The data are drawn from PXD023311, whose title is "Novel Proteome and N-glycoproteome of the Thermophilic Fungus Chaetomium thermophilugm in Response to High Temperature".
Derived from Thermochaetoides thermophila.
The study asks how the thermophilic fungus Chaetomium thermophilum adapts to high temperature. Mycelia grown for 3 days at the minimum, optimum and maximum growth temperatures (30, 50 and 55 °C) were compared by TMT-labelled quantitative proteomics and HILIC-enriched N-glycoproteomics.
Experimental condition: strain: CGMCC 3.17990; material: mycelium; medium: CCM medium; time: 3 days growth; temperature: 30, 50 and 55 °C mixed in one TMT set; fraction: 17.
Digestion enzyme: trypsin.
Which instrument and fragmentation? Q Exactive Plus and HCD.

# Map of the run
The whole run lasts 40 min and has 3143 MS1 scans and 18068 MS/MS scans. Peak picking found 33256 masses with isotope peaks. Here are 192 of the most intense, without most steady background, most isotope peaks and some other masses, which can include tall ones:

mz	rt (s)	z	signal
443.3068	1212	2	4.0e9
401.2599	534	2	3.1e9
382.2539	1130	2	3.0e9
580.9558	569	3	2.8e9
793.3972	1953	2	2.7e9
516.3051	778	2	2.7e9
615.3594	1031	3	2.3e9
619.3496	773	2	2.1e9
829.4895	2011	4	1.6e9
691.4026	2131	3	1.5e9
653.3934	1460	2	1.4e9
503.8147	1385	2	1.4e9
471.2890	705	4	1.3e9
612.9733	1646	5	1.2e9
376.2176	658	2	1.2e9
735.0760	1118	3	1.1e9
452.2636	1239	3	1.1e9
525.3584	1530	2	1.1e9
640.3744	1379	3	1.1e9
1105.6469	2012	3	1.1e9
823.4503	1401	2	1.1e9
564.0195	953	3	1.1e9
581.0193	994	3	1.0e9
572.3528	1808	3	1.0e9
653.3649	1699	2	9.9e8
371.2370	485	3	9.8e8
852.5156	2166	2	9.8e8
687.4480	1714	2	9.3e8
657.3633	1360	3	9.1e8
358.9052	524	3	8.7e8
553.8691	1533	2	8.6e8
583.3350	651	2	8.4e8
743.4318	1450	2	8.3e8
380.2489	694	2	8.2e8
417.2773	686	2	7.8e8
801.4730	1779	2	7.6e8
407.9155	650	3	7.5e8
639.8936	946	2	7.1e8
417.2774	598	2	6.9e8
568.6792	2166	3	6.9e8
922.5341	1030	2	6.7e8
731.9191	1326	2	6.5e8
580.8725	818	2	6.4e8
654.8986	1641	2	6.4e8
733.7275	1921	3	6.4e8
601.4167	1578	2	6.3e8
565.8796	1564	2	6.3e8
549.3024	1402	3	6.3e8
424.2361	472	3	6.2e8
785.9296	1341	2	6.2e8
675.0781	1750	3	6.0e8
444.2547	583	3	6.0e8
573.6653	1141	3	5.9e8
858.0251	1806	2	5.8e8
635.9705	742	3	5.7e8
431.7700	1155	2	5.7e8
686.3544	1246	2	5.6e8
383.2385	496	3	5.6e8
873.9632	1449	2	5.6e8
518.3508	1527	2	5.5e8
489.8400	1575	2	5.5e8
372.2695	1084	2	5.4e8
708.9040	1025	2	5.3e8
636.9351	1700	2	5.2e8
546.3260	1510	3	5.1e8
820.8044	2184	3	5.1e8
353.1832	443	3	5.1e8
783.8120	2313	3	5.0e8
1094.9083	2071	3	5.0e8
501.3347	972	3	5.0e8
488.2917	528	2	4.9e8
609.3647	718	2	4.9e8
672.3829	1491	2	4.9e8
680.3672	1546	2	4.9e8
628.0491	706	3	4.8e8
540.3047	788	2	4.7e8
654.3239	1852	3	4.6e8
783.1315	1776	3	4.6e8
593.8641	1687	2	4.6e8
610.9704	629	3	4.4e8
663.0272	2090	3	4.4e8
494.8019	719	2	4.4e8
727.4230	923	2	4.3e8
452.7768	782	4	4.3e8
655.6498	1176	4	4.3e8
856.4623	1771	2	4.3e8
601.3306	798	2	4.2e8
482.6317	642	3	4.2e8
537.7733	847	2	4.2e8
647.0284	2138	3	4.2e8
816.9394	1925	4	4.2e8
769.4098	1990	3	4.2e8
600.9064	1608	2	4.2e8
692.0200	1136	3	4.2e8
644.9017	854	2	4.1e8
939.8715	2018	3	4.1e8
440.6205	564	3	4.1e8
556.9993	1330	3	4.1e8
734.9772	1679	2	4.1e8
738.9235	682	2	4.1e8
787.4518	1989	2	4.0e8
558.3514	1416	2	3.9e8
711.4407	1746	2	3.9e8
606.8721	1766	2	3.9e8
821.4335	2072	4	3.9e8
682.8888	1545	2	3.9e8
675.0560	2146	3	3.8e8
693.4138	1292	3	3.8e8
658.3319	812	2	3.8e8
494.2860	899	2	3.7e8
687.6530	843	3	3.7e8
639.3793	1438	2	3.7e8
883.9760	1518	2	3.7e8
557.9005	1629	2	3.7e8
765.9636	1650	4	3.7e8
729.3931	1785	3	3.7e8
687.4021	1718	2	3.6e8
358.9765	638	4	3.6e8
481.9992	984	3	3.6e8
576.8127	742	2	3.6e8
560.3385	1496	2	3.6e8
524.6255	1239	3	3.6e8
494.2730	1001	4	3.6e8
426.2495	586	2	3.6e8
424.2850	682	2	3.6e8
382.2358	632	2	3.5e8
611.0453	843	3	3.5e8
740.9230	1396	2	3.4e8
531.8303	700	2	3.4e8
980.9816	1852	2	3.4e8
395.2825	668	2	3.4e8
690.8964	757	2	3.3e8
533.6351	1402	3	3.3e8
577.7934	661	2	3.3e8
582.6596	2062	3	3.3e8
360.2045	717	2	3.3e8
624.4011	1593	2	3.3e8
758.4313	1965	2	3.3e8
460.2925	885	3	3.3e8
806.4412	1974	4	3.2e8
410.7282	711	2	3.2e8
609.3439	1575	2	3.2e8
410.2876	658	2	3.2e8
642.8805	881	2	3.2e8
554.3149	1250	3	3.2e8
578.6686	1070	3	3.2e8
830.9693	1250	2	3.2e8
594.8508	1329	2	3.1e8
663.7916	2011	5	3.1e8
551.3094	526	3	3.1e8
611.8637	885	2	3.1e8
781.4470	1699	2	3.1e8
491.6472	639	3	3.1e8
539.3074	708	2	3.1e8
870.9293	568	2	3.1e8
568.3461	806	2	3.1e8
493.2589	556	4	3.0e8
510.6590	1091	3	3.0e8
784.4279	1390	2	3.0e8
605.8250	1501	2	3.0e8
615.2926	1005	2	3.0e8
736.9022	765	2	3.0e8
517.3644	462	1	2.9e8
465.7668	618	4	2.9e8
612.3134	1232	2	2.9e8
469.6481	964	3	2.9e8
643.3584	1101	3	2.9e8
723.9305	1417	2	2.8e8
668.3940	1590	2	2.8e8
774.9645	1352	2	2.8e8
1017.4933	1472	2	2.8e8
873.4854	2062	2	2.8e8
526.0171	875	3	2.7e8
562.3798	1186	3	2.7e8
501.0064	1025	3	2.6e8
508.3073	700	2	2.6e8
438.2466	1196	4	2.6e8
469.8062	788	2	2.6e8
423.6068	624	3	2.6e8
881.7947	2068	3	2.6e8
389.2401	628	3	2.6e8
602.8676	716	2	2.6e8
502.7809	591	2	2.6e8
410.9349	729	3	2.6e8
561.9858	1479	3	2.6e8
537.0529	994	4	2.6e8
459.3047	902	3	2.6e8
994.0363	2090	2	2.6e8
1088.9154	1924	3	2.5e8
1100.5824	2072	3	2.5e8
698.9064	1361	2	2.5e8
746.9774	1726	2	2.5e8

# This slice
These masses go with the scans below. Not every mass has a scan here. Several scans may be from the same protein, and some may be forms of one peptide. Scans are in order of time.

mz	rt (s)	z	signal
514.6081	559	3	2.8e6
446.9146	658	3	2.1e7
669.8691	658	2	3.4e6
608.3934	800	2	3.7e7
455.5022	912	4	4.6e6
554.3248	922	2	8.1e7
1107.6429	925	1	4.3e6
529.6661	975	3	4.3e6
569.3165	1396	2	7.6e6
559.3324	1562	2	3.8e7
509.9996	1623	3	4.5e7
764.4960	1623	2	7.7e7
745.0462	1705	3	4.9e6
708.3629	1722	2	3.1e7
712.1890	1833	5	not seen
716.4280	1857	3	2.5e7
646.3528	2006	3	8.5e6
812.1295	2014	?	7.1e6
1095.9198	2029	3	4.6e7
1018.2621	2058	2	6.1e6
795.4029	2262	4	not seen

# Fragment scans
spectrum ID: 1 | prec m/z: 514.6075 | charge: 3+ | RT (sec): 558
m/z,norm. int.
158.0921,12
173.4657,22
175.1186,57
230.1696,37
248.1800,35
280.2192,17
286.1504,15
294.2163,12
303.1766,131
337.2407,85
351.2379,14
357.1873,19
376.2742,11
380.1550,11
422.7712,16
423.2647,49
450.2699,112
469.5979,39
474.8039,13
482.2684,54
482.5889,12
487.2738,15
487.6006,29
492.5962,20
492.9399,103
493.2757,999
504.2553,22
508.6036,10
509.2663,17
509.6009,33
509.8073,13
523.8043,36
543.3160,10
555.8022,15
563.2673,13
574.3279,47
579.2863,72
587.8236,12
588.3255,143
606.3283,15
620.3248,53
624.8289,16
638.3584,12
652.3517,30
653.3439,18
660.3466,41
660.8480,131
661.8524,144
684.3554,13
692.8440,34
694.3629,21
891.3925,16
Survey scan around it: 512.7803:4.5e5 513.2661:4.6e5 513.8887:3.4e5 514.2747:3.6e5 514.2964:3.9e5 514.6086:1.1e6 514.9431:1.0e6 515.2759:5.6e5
Ranked matches: {"[TMT6plex]-K[TMT6plex]NM[Oxidation]DFEQR": "99%"}
Ions assigned: y1-NH3 at 158.0921, y1 at 175.1186, whole tag at 230.1696, y2-NH3 at 286.1504, b1++ at 294.2163, y2 at 303.1766, b2++ at 351.2379, b4++ at 482.2684, parent-CH4SO+++ at 493.2757, parent-H2O+++ at 508.6036, b5++ at 555.8022, y4 at 579.2863, b6++ at 620.3248, b7++ at 684.3554, y7-CH4SO at 891.3925

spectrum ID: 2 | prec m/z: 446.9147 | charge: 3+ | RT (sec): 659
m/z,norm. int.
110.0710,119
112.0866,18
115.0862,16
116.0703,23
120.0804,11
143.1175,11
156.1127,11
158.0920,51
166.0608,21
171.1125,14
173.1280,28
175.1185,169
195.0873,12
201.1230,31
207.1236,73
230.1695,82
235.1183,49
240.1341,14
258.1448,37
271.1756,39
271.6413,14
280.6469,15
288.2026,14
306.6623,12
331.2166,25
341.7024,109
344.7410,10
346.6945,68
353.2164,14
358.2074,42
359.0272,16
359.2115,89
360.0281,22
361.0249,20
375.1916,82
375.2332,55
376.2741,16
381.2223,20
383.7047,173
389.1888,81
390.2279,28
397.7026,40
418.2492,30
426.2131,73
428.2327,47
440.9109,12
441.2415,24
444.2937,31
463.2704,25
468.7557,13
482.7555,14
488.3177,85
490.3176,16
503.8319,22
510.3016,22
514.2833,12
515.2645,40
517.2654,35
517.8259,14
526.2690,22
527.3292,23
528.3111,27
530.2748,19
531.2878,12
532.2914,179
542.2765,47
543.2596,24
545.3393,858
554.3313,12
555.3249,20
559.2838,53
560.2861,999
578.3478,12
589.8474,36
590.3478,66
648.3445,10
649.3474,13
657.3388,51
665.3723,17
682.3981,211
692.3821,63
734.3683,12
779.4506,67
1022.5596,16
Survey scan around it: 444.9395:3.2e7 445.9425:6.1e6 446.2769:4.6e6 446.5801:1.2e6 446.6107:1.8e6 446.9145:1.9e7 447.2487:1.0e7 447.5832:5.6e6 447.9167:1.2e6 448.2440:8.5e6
Ranked matches: {"[TMT6plex]-ESNPHGLSLR": "99%"}
Ions assigned: Imm-H at 110.0710, Imm-R-NH3 at 112.0866, internal GL-CO at 143.1175, y1-NH3 at 158.0920, internal GL at 171.1125, internal LS-CO at 173.1280, y1 at 175.1185, internal HG at 195.0873, internal LS at 201.1230, internal PH-CO at 207.1236, whole tag at 230.1695, internal PH at 235.1183, internal GLS-H2O at 240.1341, internal GLS at 258.1448, y2-NH3 at 271.1756, y2 at 288.2026, a1 at 331.2166, y6++ at 341.7024, y3-NH3 at 358.2074, b1 at 359.2115, y3 at 375.2332, y7-H2O++ at 381.2223, b5-NH3++ at 389.1888, y7++ at 390.2279, b5++ at 397.7026, a2 at 418.2492, b6++ at 426.2131, b2-H2O at 428.2327, parent-H2O+++ at 440.9109, parent-NH3+++ at 441.2415, b7++ at 482.7555, y4 at 488.3177, b8-H2O++ at 517.2654, b8++ at 526.2690, y5-H2O at 527.3292, y5-NH3 at 528.3111, a3 at 532.2914, b3-H2O at 542.2765, b3-NH3 at 543.2596, y5 at 545.3393, b3 at 560.2861, b4 at 657.3388, y6-NH3 at 665.3723, y6 at 682.3981, y7 at 779.4506

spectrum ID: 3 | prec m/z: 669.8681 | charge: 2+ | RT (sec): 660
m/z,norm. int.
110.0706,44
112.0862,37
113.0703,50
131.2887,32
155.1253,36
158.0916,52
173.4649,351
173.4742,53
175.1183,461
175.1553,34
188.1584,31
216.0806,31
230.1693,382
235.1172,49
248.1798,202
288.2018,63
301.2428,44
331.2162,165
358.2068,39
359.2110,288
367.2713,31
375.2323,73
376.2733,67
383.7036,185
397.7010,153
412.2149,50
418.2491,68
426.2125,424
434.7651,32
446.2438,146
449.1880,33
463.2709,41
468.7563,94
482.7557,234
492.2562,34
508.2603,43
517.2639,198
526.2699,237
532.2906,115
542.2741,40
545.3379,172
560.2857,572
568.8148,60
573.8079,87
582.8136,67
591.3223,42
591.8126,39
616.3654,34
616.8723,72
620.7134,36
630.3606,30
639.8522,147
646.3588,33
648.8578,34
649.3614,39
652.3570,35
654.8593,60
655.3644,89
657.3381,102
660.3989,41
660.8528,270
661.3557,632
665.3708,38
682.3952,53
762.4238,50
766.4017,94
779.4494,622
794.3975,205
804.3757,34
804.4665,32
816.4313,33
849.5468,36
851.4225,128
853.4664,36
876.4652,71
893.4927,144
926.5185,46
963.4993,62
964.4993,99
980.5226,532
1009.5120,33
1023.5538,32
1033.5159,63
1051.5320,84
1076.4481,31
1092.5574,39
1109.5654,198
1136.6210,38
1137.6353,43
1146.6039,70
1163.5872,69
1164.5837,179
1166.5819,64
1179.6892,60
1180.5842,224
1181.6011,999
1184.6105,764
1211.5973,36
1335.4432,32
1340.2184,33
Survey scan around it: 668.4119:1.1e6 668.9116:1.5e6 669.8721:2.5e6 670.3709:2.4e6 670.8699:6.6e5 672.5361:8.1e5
The same neutral mass as scan 2, at another charge and at about the same time. Recurring here: that scan's b7++, b8++, y1, y2, y3, y5, y6 and y7.
Ranked matches: {"[TMT6plex]-ESNPHGLSLR": "99%"}
Ions assigned: Imm-H at 110.0706, Imm-R-NH3 at 112.0862, y1-NH3 at 158.0916, y1 at 175.1183, whole tag at 230.1693, internal PH at 235.1172, y2 at 288.2018, a1 at 331.2162, y3-NH3 at 358.2068, b1 at 359.2110, y3 at 375.2323, b5++ at 397.7010, a2 at 418.2491, b6++ at 426.2125, b2 at 446.2438, b7++ at 482.7557, internal PHGLS at 492.2562, b8-H2O++ at 517.2639, b8++ at 526.2699, a3 at 532.2906, b3-H2O at 542.2741, y5 at 545.3379, b3 at 560.2857, b9-H2O++ at 573.8079, b9++ at 582.8136, b4 at 657.3381, parent-NH3++ at 661.3557, y6-NH3 at 665.3708, y6 at 682.3952, y7-NH3 at 762.4238, a5 at 766.4017, y7 at 779.4494, b5 at 794.3975, b6 at 851.4225, y8-NH3 at 876.4652, y8 at 893.4927, y9-NH3 at 963.4993, b7 at 964.4993, y9 at 980.5226, b8-H2O at 1033.5159, b8 at 1051.5320, b9-H2O at 1146.6039

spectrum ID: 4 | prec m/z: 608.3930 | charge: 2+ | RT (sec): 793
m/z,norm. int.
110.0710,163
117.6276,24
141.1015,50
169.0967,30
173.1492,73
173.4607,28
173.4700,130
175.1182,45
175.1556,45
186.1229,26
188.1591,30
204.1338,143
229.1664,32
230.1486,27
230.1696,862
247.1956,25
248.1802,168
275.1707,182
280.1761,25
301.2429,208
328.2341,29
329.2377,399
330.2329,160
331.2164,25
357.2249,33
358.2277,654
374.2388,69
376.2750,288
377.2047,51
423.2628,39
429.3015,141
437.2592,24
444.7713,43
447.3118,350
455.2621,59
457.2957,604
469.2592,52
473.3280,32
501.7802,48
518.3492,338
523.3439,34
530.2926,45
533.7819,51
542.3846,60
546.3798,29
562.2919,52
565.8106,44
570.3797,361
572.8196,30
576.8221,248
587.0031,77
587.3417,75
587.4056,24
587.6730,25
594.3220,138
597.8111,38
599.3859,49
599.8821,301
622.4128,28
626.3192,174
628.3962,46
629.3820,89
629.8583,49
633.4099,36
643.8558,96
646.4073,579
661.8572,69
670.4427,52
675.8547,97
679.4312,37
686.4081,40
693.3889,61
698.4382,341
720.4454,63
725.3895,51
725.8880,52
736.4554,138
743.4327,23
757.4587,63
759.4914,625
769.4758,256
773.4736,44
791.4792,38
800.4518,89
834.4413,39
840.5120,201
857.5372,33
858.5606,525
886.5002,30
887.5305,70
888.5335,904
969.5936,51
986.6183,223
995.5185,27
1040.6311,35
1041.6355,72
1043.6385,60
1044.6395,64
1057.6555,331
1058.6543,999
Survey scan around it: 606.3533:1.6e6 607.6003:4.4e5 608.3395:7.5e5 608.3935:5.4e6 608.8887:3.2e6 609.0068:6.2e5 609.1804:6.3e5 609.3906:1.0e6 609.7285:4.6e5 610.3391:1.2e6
Ranked matches: {"[TMT6plex]-QVIQAAK[TMT6plex]": "99%"}
Ions assigned: whole tag at 230.1696, a1 at 330.2329, b1 at 358.2277, y1 at 376.2750, a2 at 429.3015, y2 at 447.3118, b2 at 457.2957, y3 at 518.3492, a3 at 542.3846, b3 at 570.3797, parent-H2O++ at 599.3859, parent-NH3++ at 599.8821, y4-H2O at 628.3962, y4-NH3 at 629.3820, y4 at 646.4073, a4 at 670.4427, b4 at 698.4382, y5 at 759.4914, b5 at 769.4758, b6 at 840.5120, y6 at 858.5606

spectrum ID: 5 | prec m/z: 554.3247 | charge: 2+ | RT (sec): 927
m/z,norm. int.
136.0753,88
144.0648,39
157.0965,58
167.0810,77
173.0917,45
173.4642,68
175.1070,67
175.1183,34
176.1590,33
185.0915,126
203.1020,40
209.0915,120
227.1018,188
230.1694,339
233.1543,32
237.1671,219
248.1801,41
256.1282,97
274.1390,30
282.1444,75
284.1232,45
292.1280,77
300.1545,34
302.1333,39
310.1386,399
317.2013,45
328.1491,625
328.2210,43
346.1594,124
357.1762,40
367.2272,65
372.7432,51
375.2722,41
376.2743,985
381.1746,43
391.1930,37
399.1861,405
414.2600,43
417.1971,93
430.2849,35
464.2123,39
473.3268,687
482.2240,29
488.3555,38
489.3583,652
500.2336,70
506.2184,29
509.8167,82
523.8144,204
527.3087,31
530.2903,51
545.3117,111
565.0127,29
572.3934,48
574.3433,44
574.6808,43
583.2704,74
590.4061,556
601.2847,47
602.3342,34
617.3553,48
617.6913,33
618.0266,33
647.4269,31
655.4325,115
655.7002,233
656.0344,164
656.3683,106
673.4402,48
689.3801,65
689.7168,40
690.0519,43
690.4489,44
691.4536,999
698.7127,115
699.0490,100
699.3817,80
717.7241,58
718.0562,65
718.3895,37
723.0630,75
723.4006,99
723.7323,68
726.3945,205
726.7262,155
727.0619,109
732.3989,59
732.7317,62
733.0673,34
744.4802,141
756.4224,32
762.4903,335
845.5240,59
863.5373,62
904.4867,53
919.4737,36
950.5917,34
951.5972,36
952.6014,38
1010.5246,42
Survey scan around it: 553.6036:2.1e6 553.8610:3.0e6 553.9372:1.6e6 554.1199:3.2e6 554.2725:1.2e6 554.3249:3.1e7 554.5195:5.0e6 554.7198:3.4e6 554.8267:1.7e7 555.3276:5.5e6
Ranked matches: {"[Acetyl]-TTTATTLK[TMT6plex]": "99%"}
Ions assigned: b1 at 144.0648, internal TA at 173.0917, internal TT-CO at 175.1070, internal TT-H2O at 185.0915, internal TT at 203.1020, b2-H2O at 227.1018, whole tag at 230.1694, internal TTA-H2O at 256.1282, internal TTA at 274.1390, b3-H2O at 328.1491, b3 at 346.1594, y5-H2O++ at 372.7432, y1 at 376.2743, b4-H2O at 399.1861, b4 at 417.1971, y2 at 489.3583, b5-H2O at 500.2336, y3-H2O at 572.3934, y3 at 590.4061, b6-H2O at 601.2847, y4-H2O at 673.4402, y4 at 691.4536, y5-H2O at 744.4802, y5 at 762.4903, y6-H2O at 845.5240, y6 at 863.5373

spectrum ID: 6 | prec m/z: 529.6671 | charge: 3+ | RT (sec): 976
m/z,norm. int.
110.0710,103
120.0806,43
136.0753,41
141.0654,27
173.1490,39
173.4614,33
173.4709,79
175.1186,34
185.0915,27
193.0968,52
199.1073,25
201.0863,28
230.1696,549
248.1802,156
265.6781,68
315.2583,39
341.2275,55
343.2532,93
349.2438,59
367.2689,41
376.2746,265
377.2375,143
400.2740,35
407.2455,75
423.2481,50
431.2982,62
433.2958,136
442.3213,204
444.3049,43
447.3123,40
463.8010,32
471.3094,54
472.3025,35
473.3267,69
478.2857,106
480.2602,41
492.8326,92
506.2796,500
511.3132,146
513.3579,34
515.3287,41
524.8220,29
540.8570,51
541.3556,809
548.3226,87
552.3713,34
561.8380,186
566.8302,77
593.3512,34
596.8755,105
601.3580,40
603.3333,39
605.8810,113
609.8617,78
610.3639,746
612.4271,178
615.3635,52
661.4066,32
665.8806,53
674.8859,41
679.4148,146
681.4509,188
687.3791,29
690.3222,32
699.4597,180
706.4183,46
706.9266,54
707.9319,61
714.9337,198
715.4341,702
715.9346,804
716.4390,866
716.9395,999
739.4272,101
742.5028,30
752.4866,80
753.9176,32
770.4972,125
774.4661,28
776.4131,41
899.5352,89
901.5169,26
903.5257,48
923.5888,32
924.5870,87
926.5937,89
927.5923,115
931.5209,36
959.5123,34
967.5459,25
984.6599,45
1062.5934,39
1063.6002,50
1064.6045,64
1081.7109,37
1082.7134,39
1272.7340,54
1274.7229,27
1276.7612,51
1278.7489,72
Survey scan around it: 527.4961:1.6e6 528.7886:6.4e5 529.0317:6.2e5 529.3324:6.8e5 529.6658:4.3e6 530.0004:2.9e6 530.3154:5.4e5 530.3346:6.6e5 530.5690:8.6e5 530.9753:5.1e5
Ranked matches: {"[TMT6plex]-FEPPK[TMT6plex]PGK[TMT6plex]": "99%"}
Ions assigned: Imm-F at 120.0806, whole tag at 230.1696, y3++ at 265.6781, a1 at 349.2438, y1 at 376.2746, b1 at 377.2375, y2 at 433.2958, y4++ at 444.3049, a2 at 478.2857, y5++ at 492.8326, b2 at 506.2796, y6++ at 541.3556, internal PPK[TMT6plex] at 552.3713, y7-H2O++ at 596.8755, b3 at 603.3333, y7++ at 605.8810, y5 at 984.6599, y6 at 1081.7109, y6 isotope at 1082.7134

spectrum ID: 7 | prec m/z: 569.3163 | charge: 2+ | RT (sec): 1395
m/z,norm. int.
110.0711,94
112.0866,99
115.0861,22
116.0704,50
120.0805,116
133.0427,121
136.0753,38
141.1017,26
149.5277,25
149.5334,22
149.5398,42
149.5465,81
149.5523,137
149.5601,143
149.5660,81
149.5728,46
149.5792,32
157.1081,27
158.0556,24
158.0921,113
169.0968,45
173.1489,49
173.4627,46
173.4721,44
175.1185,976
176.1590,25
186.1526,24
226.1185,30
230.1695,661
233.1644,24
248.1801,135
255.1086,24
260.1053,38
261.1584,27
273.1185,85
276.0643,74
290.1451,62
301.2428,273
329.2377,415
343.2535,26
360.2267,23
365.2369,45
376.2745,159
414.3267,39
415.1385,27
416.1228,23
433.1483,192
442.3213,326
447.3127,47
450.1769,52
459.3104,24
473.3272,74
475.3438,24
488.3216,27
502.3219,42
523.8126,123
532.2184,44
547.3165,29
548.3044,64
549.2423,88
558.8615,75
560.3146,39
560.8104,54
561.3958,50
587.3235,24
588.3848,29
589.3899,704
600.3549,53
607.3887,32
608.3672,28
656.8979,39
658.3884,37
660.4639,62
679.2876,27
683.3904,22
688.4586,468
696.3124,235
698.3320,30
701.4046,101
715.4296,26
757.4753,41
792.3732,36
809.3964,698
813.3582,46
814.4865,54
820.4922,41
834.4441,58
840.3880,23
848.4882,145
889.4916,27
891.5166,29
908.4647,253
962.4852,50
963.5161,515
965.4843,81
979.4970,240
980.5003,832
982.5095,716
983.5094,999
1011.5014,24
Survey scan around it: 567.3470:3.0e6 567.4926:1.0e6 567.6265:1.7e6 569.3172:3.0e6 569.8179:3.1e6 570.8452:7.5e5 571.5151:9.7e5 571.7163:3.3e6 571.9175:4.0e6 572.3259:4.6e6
Ranked matches: {"[TMT6plex]-VLFVC[Carbamidomethyl]DR": "99%"}
Ions assigned: Imm-R-NH3 at 112.0866, Imm-F at 120.0805, Imm-C(cam) at 133.0427, y1-H2O at 157.1081, y1-NH3 at 158.0921, y1 at 175.1185, whole tag at 230.1695, internal LF-CO at 233.1644, internal VC[Carbamidomethyl] at 260.1053, internal LF at 261.1584, y2-NH3 at 273.1185, internal C[Carbamidomethyl]D at 276.0643, y2 at 290.1451, a1 at 301.2428, b1 at 329.2377, internal LFV at 360.2267, a2 at 414.3267, y3-NH3 at 433.1483, b2 at 442.3213, y3 at 450.1769, y4-NH3 at 532.2184, y4 at 549.2423, parent-H2O++ at 560.3146, a3 at 561.3958, b3 at 589.3899, a4 at 660.4639, y5-NH3 at 679.2876, b4 at 688.4586, y5 at 696.3124, y6-NH3 at 792.3732, y6 at 809.3964, a5 at 820.4922, b5 at 848.4882, b6 at 963.5161

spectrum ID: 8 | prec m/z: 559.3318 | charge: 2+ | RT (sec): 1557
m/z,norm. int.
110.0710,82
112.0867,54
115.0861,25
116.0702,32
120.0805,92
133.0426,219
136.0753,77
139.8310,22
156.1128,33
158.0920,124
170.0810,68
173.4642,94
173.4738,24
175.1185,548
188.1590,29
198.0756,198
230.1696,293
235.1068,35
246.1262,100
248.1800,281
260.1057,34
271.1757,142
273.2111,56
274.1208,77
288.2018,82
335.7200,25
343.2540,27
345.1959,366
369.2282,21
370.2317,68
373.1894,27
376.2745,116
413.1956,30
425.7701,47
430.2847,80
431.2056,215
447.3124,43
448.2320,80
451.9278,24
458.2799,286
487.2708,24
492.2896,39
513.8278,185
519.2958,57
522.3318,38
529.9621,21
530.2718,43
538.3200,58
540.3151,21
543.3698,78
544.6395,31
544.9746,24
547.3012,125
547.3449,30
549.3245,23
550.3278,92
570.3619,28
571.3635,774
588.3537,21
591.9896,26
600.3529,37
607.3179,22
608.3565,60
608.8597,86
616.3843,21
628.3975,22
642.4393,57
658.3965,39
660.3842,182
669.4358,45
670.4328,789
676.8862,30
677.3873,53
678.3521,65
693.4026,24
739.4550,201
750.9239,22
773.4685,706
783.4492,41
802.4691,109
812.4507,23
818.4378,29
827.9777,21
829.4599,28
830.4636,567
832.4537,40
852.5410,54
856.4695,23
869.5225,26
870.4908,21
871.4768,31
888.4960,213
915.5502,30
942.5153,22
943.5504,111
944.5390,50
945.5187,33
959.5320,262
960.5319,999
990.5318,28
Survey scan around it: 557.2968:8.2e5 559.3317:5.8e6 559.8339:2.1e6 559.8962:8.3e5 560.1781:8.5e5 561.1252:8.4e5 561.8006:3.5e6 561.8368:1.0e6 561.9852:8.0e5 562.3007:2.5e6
Ranked matches: {"[TMT6plex]-DLLVC[Carbamidomethyl]LR": "99%"}
Ions assigned: Imm-R-NH3 at 112.0867, Imm-C(cam) at 133.0426, y1-NH3 at 158.0920, y1 at 175.1185, whole tag at 230.1696, internal C[Carbamidomethyl]L-CO at 246.1262, internal VC[Carbamidomethyl] at 260.1057, y2-NH3 at 271.1757, internal C[Carbamidomethyl]L at 274.1208, y2 at 288.2018, b1 at 345.1959, internal LVC[Carbamidomethyl] at 373.1894, a2 at 430.2847, y3-NH3 at 431.2056, y3 at 448.2320, b2 at 458.2799, y4-NH3 at 530.2718, a3 at 543.3698, y4 at 547.3012, parent-H2O++ at 550.3278, b3 at 571.3635, a4 at 642.4393, y5 at 660.3842, b4 at 670.4328, y6 at 773.4685, a5 at 802.4691, b5-H2O at 812.4507, b5 at 830.4636, a6 at 915.5502, b6 at 943.5504

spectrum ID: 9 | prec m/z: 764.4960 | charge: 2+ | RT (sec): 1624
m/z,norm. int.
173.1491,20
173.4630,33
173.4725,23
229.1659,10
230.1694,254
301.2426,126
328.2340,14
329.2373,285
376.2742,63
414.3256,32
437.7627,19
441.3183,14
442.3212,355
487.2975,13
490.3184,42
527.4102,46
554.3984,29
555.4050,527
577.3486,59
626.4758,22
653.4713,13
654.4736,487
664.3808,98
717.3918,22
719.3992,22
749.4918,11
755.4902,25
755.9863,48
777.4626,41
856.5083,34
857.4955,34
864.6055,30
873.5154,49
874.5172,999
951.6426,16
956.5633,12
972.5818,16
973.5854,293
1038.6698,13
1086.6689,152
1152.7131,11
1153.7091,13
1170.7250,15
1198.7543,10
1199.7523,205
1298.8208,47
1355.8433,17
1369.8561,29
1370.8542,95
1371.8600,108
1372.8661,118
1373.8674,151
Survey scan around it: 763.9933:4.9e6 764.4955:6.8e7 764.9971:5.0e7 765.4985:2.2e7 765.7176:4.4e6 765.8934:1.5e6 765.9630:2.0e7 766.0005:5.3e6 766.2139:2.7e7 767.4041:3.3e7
Ranked matches: {"[TMT6plex]-VLIVPLSSNK[TMT6plex]": "99%"}
Ions assigned: whole tag at 230.1694, a1 at 301.2426, b1 at 329.2373, y1 at 376.2742, a2 at 414.3256, y6++ at 437.7627, b2 at 442.3212, y7++ at 487.2975, y2 at 490.3184, a3 at 527.4102, b3 at 555.4050, y3 at 577.3486, a4 at 626.4758, b4 at 654.4736, y4 at 664.3808, parent-H2O++ at 755.4902, parent-NH3++ at 755.9863, y5 at 777.4626, y6-H2O at 856.5083, y6-NH3 at 857.4955, b6 at 864.6055, y6 at 874.5172, b7 at 951.6426, y7-NH3 at 956.5633, y7 at 973.5854, b8 at 1038.6698, y8 at 1086.6689, b9 at 1152.7131, b9 isotope at 1153.7091, y9 at 1199.7523

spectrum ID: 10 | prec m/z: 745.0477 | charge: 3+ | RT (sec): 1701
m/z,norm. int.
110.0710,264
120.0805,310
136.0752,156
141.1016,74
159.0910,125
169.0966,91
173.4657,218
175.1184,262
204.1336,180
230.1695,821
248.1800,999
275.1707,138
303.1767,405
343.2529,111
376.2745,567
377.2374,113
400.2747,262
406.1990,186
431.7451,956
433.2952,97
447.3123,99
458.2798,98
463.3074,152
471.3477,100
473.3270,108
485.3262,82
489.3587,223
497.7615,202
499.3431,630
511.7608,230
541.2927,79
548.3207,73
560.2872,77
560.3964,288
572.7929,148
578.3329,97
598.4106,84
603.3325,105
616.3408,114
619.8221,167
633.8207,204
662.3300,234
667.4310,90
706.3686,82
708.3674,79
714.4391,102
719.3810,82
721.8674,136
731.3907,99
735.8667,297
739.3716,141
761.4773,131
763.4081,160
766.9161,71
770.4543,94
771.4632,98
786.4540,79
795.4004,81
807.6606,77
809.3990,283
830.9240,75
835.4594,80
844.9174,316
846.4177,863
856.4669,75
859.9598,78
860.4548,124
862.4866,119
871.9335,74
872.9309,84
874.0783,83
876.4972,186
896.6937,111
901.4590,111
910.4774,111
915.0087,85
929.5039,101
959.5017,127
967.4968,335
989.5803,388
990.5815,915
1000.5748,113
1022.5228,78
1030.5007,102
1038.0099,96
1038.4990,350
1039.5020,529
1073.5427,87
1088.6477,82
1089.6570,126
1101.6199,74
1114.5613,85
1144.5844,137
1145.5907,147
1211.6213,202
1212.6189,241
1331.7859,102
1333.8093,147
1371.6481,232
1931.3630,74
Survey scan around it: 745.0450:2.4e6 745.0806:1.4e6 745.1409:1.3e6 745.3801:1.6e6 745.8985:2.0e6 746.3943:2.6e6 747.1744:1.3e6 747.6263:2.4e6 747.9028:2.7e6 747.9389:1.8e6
Ranked matches: {"[TMT6plex]-K[TMT6plex]C[Carbamidomethyl]DC[Carbamidomethyl]PFGFFAIEQR": "99%"}
Ions assigned: Imm-F at 120.0805, y1 at 175.1184, whole tag at 230.1695, y2 at 303.1767, b3++ at 431.7451, b4++ at 511.7608, b5++ at 560.2872, y5 at 616.3408, b6++ at 633.8207, b7++ at 662.3300, b8++ at 735.8667, parent-NH3+++ at 739.3716, y6 at 763.4081, b9++ at 809.3990, b10++ at 844.9174, b3 at 862.4866, b11++ at 901.4590, y7 at 910.4774, y8 at 967.4968, b4 at 1022.5228, y9 at 1114.5613, y10 at 1211.6213, y10 isotope at 1212.6189, y11 at 1371.6481

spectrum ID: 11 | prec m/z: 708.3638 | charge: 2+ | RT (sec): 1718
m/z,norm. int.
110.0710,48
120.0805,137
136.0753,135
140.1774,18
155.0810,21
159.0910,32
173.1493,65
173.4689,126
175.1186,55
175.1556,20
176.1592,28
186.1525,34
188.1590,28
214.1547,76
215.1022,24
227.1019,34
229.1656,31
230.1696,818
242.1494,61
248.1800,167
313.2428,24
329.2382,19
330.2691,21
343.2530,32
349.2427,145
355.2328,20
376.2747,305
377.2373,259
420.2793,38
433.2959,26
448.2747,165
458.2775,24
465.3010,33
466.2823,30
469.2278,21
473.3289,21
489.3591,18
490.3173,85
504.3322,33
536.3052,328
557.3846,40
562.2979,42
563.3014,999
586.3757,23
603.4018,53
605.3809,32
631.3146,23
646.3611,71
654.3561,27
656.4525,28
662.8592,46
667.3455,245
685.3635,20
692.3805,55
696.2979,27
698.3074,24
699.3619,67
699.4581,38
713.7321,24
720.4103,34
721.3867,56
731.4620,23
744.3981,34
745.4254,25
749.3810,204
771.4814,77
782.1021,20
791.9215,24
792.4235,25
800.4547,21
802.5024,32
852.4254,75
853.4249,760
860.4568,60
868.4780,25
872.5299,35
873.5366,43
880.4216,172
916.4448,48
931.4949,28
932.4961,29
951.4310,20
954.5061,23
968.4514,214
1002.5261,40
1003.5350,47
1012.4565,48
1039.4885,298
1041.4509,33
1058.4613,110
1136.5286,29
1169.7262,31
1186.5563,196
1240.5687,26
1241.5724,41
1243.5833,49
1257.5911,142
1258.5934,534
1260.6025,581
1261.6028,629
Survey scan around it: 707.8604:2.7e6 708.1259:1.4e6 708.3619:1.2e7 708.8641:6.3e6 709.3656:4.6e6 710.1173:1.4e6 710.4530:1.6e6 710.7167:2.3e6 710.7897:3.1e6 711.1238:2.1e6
Ranked matches: {"[TMT6plex]-FADWMC[Carbamidomethyl]K[TMT6plex]": "99%"}
Ions assigned: Imm-F at 120.0805, Imm-W at 159.0910, whole tag at 230.1696, a1 at 349.2427, y1 at 376.2747, b1 at 377.2373, a2 at 420.2793, b2 at 448.2747, y2 at 536.3052, b3 at 563.3014, y3 at 667.3455, parent-H2O++ at 699.3619, a4 at 721.3867, b4 at 749.3810, a5 at 852.4254, y4 at 853.4249, b5 at 880.4216, y5-NH3 at 951.4310, y5 at 968.4514, y6 at 1039.4885

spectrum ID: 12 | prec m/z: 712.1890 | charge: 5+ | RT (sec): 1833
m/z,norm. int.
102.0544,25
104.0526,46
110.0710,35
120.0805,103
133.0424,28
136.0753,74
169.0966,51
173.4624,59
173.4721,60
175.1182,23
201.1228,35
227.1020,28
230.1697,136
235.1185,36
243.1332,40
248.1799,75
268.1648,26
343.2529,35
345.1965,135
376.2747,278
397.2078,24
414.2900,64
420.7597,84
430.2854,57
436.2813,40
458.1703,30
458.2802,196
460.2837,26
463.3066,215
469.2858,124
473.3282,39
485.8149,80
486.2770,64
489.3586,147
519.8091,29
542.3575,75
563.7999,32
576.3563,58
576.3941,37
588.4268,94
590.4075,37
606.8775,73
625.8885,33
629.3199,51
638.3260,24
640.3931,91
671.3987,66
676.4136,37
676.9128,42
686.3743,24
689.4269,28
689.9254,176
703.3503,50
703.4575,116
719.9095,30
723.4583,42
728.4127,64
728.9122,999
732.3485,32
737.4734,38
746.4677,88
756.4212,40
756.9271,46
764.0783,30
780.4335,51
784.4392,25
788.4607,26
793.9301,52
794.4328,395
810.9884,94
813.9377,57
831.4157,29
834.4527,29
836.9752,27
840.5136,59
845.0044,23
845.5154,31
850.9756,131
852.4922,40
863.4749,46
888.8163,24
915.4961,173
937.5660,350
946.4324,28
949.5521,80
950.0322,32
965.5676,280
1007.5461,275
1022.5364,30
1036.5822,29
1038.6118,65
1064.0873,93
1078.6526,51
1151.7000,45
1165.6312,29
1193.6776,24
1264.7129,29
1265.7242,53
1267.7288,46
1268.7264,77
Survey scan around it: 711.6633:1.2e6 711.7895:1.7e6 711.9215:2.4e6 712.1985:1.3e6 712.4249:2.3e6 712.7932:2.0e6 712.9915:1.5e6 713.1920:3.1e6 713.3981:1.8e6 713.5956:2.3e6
Ranked matches: {"[TMT6plex]-K[TMT6plex]HFVLEEDMLEVDC[Carbamidomethyl]TVLTPHDVLK[TMT6plex] with an M+2 precursor": "99%"}
Ions assigned: Imm-E at 102.0544, Imm-M at 104.0526, Imm-H at 110.0710, Imm-F at 120.0805, Imm-C(cam) at 133.0424, internal TV at 201.1228, whole tag at 230.1697, internal PH at 235.1185, internal LE at 243.1332, y1 at 376.2747, y5++ at 420.7597, b3++ at 436.2813, y6-H2O++ at 460.2837, y6++ at 469.2858, b4++ at 485.8149, b8+++ at 486.2770, y2 at 489.3586, y7++ at 519.8091, b5++ at 542.3575, y8++ at 576.3563, y3 at 588.4268, b6++ at 606.8775, y9++ at 625.8885, b7++ at 671.3987, y10++ at 676.4136, y10++ isotope at 676.9128, y4 at 703.4575, b8-H2O++ at 719.9095, b8++ at 728.9122, y11++ at 756.4212, y11++ isotope at 756.9271, b9++ at 794.4328, y12++ at 813.9377, y5 at 840.5136, b10++ at 850.9756, y13++ at 863.4749, b11++ at 915.4961, y6 at 937.5660, b13++ at 1022.5364, y7 at 1038.6118, y8 at 1151.7000

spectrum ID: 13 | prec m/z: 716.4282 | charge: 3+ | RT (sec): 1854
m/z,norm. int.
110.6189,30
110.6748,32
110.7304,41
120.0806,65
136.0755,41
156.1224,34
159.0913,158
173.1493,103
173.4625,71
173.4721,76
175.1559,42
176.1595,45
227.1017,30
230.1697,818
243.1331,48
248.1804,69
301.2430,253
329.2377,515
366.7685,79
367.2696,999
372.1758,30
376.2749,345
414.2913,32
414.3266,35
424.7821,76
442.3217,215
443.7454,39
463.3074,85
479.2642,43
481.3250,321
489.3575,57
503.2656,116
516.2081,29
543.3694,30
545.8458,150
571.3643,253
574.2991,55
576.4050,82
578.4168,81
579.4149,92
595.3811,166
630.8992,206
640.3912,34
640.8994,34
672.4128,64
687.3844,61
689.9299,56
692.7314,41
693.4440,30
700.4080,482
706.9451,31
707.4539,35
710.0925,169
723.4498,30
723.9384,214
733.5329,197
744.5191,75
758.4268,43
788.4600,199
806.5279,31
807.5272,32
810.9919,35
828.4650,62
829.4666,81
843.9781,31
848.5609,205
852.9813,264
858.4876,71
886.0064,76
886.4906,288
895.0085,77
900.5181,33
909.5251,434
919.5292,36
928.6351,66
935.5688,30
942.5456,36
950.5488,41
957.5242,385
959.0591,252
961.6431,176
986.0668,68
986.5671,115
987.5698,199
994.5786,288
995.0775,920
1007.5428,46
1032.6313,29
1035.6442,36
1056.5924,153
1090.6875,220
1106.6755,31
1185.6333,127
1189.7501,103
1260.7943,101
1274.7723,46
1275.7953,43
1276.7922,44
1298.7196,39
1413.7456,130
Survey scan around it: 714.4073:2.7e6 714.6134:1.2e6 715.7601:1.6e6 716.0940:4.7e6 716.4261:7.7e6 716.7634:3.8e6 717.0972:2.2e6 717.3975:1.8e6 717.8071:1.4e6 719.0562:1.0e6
Ranked matches: {"[TMT6plex]-VIEEWAVEIDK[TMT6plex]K[TMT6plex] with an M+1 precursor": "99%"}
Ions assigned: Imm-W at 159.0913, whole tag at 230.1697, internal IE at 243.1331, a1 at 301.2430, b1 at 329.2377, y2++ at 367.2696, internal IEE at 372.1758, y1 at 376.2749, a2 at 414.3266, y3++ at 424.7821, b2 at 442.3217, y4++ at 481.3250, internal EEWA at 516.2081, a3 at 543.3694, y5++ at 545.8458, b3 at 571.3643, y6++ at 595.3811, y7++ at 630.8992, a4 at 672.4128, b4 at 700.4080, parent-H2O+++ at 710.0925, y8++ at 723.9384, y2 at 733.5329, y9++ at 788.4600, y10-H2O++ at 843.9781, y3 at 848.5609, y10++ at 852.9813, a5 at 858.4876, b11++ at 886.0064, b5 at 886.4906, y11-H2O++ at 900.5181, y11++ at 909.5251, b6 at 957.5242, y4 at 961.6431, b7 at 1056.5924, y5 at 1090.6875, b8 at 1185.6333, y6 at 1189.7501, y7 at 1260.7943, b9 at 1298.7196, b10 at 1413.7456

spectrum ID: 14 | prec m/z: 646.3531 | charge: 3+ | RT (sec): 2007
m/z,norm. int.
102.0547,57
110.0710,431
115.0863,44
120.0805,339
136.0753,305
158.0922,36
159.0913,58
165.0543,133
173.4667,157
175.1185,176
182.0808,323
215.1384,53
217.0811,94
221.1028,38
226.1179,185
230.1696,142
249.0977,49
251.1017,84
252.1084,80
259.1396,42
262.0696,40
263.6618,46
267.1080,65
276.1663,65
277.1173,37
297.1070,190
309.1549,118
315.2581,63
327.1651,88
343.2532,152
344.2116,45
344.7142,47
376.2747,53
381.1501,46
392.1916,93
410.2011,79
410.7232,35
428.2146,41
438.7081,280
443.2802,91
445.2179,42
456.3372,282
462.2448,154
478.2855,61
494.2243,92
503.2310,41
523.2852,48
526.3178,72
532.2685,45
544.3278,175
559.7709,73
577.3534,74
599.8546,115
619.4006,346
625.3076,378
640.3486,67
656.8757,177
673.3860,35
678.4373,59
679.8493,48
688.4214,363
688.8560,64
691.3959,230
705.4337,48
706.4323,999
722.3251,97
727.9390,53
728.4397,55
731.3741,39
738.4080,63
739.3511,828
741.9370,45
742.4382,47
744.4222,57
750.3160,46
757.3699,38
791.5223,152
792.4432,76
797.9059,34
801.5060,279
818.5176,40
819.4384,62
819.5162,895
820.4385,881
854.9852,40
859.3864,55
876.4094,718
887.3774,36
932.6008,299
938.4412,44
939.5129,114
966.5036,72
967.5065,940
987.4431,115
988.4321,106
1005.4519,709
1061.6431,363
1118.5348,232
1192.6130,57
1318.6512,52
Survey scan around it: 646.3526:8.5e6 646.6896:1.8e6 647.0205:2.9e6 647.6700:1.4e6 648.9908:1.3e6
Ranked matches: {"[TMT6plex]-ILYSLIEHNYWTR": "99%"}
Ions assigned: Imm-E at 102.0547, Imm-H at 110.0710, Imm-Y at 136.0753, y1-NH3 at 158.0922, Imm-W at 159.0913, y1 at 175.1185, whole tag at 230.1696, internal EH-H2O at 249.0977, internal YS at 251.1017, internal HN at 252.1084, y2-NH3 at 259.1396, internal EH at 267.1080, y2 at 276.1663, a1 at 315.2581, b1 at 343.2532, internal EHN at 381.1501, y6++ at 438.7081, y3-NH3 at 445.2179, b2 at 456.3372, y3 at 462.2448, y7-H2O++ at 494.2243, y7++ at 503.2310, y12+++ at 532.2685, y8++ at 559.7709, b8++ at 599.8546, b3 at 619.4006, y4 at 625.3076, parent-H2O+++ at 640.3486, b9++ at 656.8757, a4 at 678.4373, b4-H2O at 688.4214, b4 at 706.4323, y5-NH3 at 722.3251, b10++ at 738.4080, y5 at 739.3511, a5 at 791.5223, y12++ at 797.9059, b5-H2O at 801.5060, b5 at 819.5162, y6-NH3 at 859.3864, y6 at 876.4094, b6 at 932.6008, y7-H2O at 987.4431, y7-NH3 at 988.4321, y7 at 1005.4519, b7 at 1061.6431, y8 at 1118.5348, y10 at 1318.6512

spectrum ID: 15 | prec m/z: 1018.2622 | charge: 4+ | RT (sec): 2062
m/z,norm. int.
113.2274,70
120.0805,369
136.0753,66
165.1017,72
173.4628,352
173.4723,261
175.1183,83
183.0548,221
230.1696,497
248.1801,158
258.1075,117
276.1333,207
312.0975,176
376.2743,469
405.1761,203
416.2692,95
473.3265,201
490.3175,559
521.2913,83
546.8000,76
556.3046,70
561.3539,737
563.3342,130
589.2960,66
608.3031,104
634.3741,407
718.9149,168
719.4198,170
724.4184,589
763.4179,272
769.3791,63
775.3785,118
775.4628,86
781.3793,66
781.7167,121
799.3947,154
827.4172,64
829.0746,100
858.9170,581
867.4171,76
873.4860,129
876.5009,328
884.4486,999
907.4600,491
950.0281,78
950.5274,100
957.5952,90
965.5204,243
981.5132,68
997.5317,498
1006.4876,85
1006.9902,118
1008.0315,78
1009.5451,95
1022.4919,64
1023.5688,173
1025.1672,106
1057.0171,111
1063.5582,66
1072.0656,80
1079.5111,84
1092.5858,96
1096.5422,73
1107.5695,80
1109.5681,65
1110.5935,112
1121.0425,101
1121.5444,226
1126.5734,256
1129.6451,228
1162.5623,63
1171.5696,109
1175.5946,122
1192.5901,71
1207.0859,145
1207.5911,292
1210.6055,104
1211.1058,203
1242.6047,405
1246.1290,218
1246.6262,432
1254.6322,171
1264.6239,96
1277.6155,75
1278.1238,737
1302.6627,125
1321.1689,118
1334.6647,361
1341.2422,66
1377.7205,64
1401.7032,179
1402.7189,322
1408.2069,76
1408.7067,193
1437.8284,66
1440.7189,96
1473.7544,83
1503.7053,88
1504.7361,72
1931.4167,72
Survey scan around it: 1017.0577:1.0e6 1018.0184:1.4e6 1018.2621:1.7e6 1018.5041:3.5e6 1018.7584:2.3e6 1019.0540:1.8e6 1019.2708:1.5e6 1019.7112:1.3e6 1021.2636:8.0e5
Ranked matches: {"[TMT6plex]-YQLELFSM[Oxidation]MN[Deamidated]GRPPTTQTAAAIFQEIC[Carbamidomethyl]YANK[TMT6plex] with an M+1 precursor": "90%"}
Ions assigned: Imm-F at 120.0805, Imm-Y at 136.0753, whole tag at 230.1696, internal QE at 258.1075, internal FQ at 276.1333, y1 at 376.2743, internal FQE at 405.1761, y2 at 490.3175, b2 at 521.2913, y3 at 561.3539, b3 at 634.3741, y4 at 724.4184, b4 at 763.4179, b12++ at 858.9170, y5-NH3 at 867.4171, b5 at 876.5009, y5 at 884.4486, y6 at 997.5317, b15++ at 1006.4876, b15++ isotope at 1006.9902, b6 at 1023.5688, b16++ at 1057.0171, b7-H2O at 1092.5858, b7 at 1110.5935, b17++ at 1121.0425, b17++ isotope at 1121.5444, y7 at 1126.5734, b18-H2O++ at 1162.5623, b18++ at 1171.5696, b19++ at 1207.0859, b19++ isotope at 1207.5911, b20++ at 1242.6047, y8 at 1254.6322, b21++ at 1278.1238, b22++ at 1334.6647, y9 at 1401.7032, b23++ at 1408.2069, b23++ isotope at 1408.7067, b10 at 1503.7053

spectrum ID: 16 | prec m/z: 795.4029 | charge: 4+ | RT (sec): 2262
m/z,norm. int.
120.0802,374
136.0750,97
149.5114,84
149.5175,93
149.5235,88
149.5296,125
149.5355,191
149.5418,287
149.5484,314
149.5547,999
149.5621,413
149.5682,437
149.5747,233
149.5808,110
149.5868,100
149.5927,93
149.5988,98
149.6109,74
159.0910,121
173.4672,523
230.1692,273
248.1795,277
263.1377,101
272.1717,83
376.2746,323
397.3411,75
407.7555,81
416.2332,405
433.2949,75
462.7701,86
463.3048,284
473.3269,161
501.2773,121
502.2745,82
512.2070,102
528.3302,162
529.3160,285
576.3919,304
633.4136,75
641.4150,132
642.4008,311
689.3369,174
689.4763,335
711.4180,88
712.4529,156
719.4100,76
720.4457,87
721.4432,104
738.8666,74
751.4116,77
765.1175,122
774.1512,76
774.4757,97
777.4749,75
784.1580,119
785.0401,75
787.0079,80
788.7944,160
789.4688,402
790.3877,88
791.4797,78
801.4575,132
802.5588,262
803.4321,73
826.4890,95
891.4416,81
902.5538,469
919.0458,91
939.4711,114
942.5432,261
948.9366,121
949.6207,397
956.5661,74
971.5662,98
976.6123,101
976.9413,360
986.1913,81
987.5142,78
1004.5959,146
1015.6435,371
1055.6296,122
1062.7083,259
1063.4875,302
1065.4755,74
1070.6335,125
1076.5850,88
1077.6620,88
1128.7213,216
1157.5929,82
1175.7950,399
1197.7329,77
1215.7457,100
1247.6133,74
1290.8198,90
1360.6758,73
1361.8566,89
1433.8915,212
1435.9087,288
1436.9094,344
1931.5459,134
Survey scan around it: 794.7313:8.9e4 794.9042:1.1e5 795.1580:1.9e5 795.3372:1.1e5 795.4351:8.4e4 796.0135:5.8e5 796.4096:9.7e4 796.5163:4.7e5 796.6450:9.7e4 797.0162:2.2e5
Ranked matches: {"[TMT6plex]-VAQIATELLEM[Oxidation]GADEIALGDTTGMGTAPR with an M+2 precursor": "90%"}
Ions assigned: whole tag at 230.1692, y2 at 272.1717, y5 at 501.2773, b3 at 528.3302, b4 at 641.4150, y7 at 689.3369, b5 at 712.4529, y8 at 790.3877, y9 at 891.4416, b7 at 942.5432, b8 at 1055.6296, y11 at 1063.4875, y13 at 1247.6133, y14 at 1360.6758

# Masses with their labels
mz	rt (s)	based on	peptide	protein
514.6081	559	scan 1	[TMT6plex]-K[TMT6plex]NM[Oxidation]DFEQR	TRAM, LAG1 and CLN8 domain-containing protein (G0RZK4)
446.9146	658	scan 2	[TMT6plex]-ESNPHGLSLR	hydroxymethylglutaryl-CoA lyase (G0S221)
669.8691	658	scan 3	[TMT6plex]-ESNPHGLSLR	hydroxymethylglutaryl-CoA lyase (G0S221)
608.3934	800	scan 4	[TMT6plex]-QVIQAAK[TMT6plex]	hydroxymethylglutaryl-CoA lyase (G0S221)
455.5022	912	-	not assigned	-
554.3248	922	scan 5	[Acetyl]-TTTATTLK[TMT6plex]	glycine--tRNA ligase (G0S4S3)
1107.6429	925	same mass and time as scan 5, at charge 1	[Acetyl]-TTTATTLK[TMT6plex]	glycine--tRNA ligase (G0S4S3)
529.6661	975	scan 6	[TMT6plex]-FEPPK[TMT6plex]PGK[TMT6plex]	TRAM, LAG1 and CLN8 domain-containing protein (G0RZK4)
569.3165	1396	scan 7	[TMT6plex]-VLFVC[Carbamidomethyl]DR	FAR1 domain-containing protein (G0S3U9)
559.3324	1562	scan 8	[TMT6plex]-DLLVC[Carbamidomethyl]LR	hydroxymethylglutaryl-CoA lyase (G0S221)
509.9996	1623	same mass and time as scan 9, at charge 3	[TMT6plex]-VLIVPLSSNK[TMT6plex]	glycine--tRNA ligase (G0S4S3)
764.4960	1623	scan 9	[TMT6plex]-VLIVPLSSNK[TMT6plex]	glycine--tRNA ligase (G0S4S3)
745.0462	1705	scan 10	[TMT6plex]-K[TMT6plex]C[Carbamidomethyl]DC[Carbamidomethyl]PFGFFAIEQR	FAR1 domain-containing protein (G0S3U9)
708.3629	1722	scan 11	[TMT6plex]-FADWMC[Carbamidomethyl]K[TMT6plex]	glycine--tRNA ligase (G0S4S3)
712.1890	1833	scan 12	[TMT6plex]-K[TMT6plex]HFVLEEDMLEVDC[Carbamidomethyl]TVLTPHDVLK[TMT6plex] with an M+2 precursor	glycine--tRNA ligase (G0S4S3)
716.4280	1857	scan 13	[TMT6plex]-VIEEWAVEIDK[TMT6plex]K[TMT6plex] with an M+1 precursor	glycine--tRNA ligase (G0S4S3)
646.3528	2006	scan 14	[TMT6plex]-ILYSLIEHNYWTR	glycine--tRNA ligase (G0S4S3)
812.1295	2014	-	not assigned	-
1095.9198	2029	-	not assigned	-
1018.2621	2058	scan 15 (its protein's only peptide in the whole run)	[TMT6plex]-YQLELFSM[Oxidation]MN[Deamidated]GRPPTTQTAAAIFQEIC[Carbamidomethyl]YANK[TMT6plex] with an M+1 precursor	Proteasome subunit beta (G0RXR3) (rests on one peptide)
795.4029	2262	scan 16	[TMT6plex]-VAQIATELLEM[Oxidation]GADEIALGDTTGMGTAPR with an M+2 precursor	hydroxymethylglutaryl-CoA lyase (G0S221)

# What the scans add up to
- Scans 1 and 6: 2 peptides of TRAM, LAG1 and CLN8 domain-containing protein (CTHT_0003270, G0RZK4, Chaetomium thermophilum). These scans cover residues 102-109 and 303-310 of its 352 residues.
- Scans 2, 3, 4, 8 and 16: 4 peptides of hydroxymethylglutaryl-CoA lyase (CTHT_0015700, G0S221, Chaetomium thermophilum). These scans cover residues 208-224, 247-275 and 278-284 of its 398 residues.
- Scans 5, 9, 11, 12, 13 and 14: 6 peptides of glycine--tRNA ligase (CTHT_0023340, G0S4S3, Chaetomium thermophilum). These scans cover residues 2-9, 61-84, 92-98, 415-426, 511-523 and 546-555 of its 664 residues.
- Scans 7 and 10: 2 peptides of FAR1 domain-containing protein (CTHT_0038960, G0S3U9, Chaetomium thermophilum). These scans cover residues 569-575 and 596-609 of its 785 residues.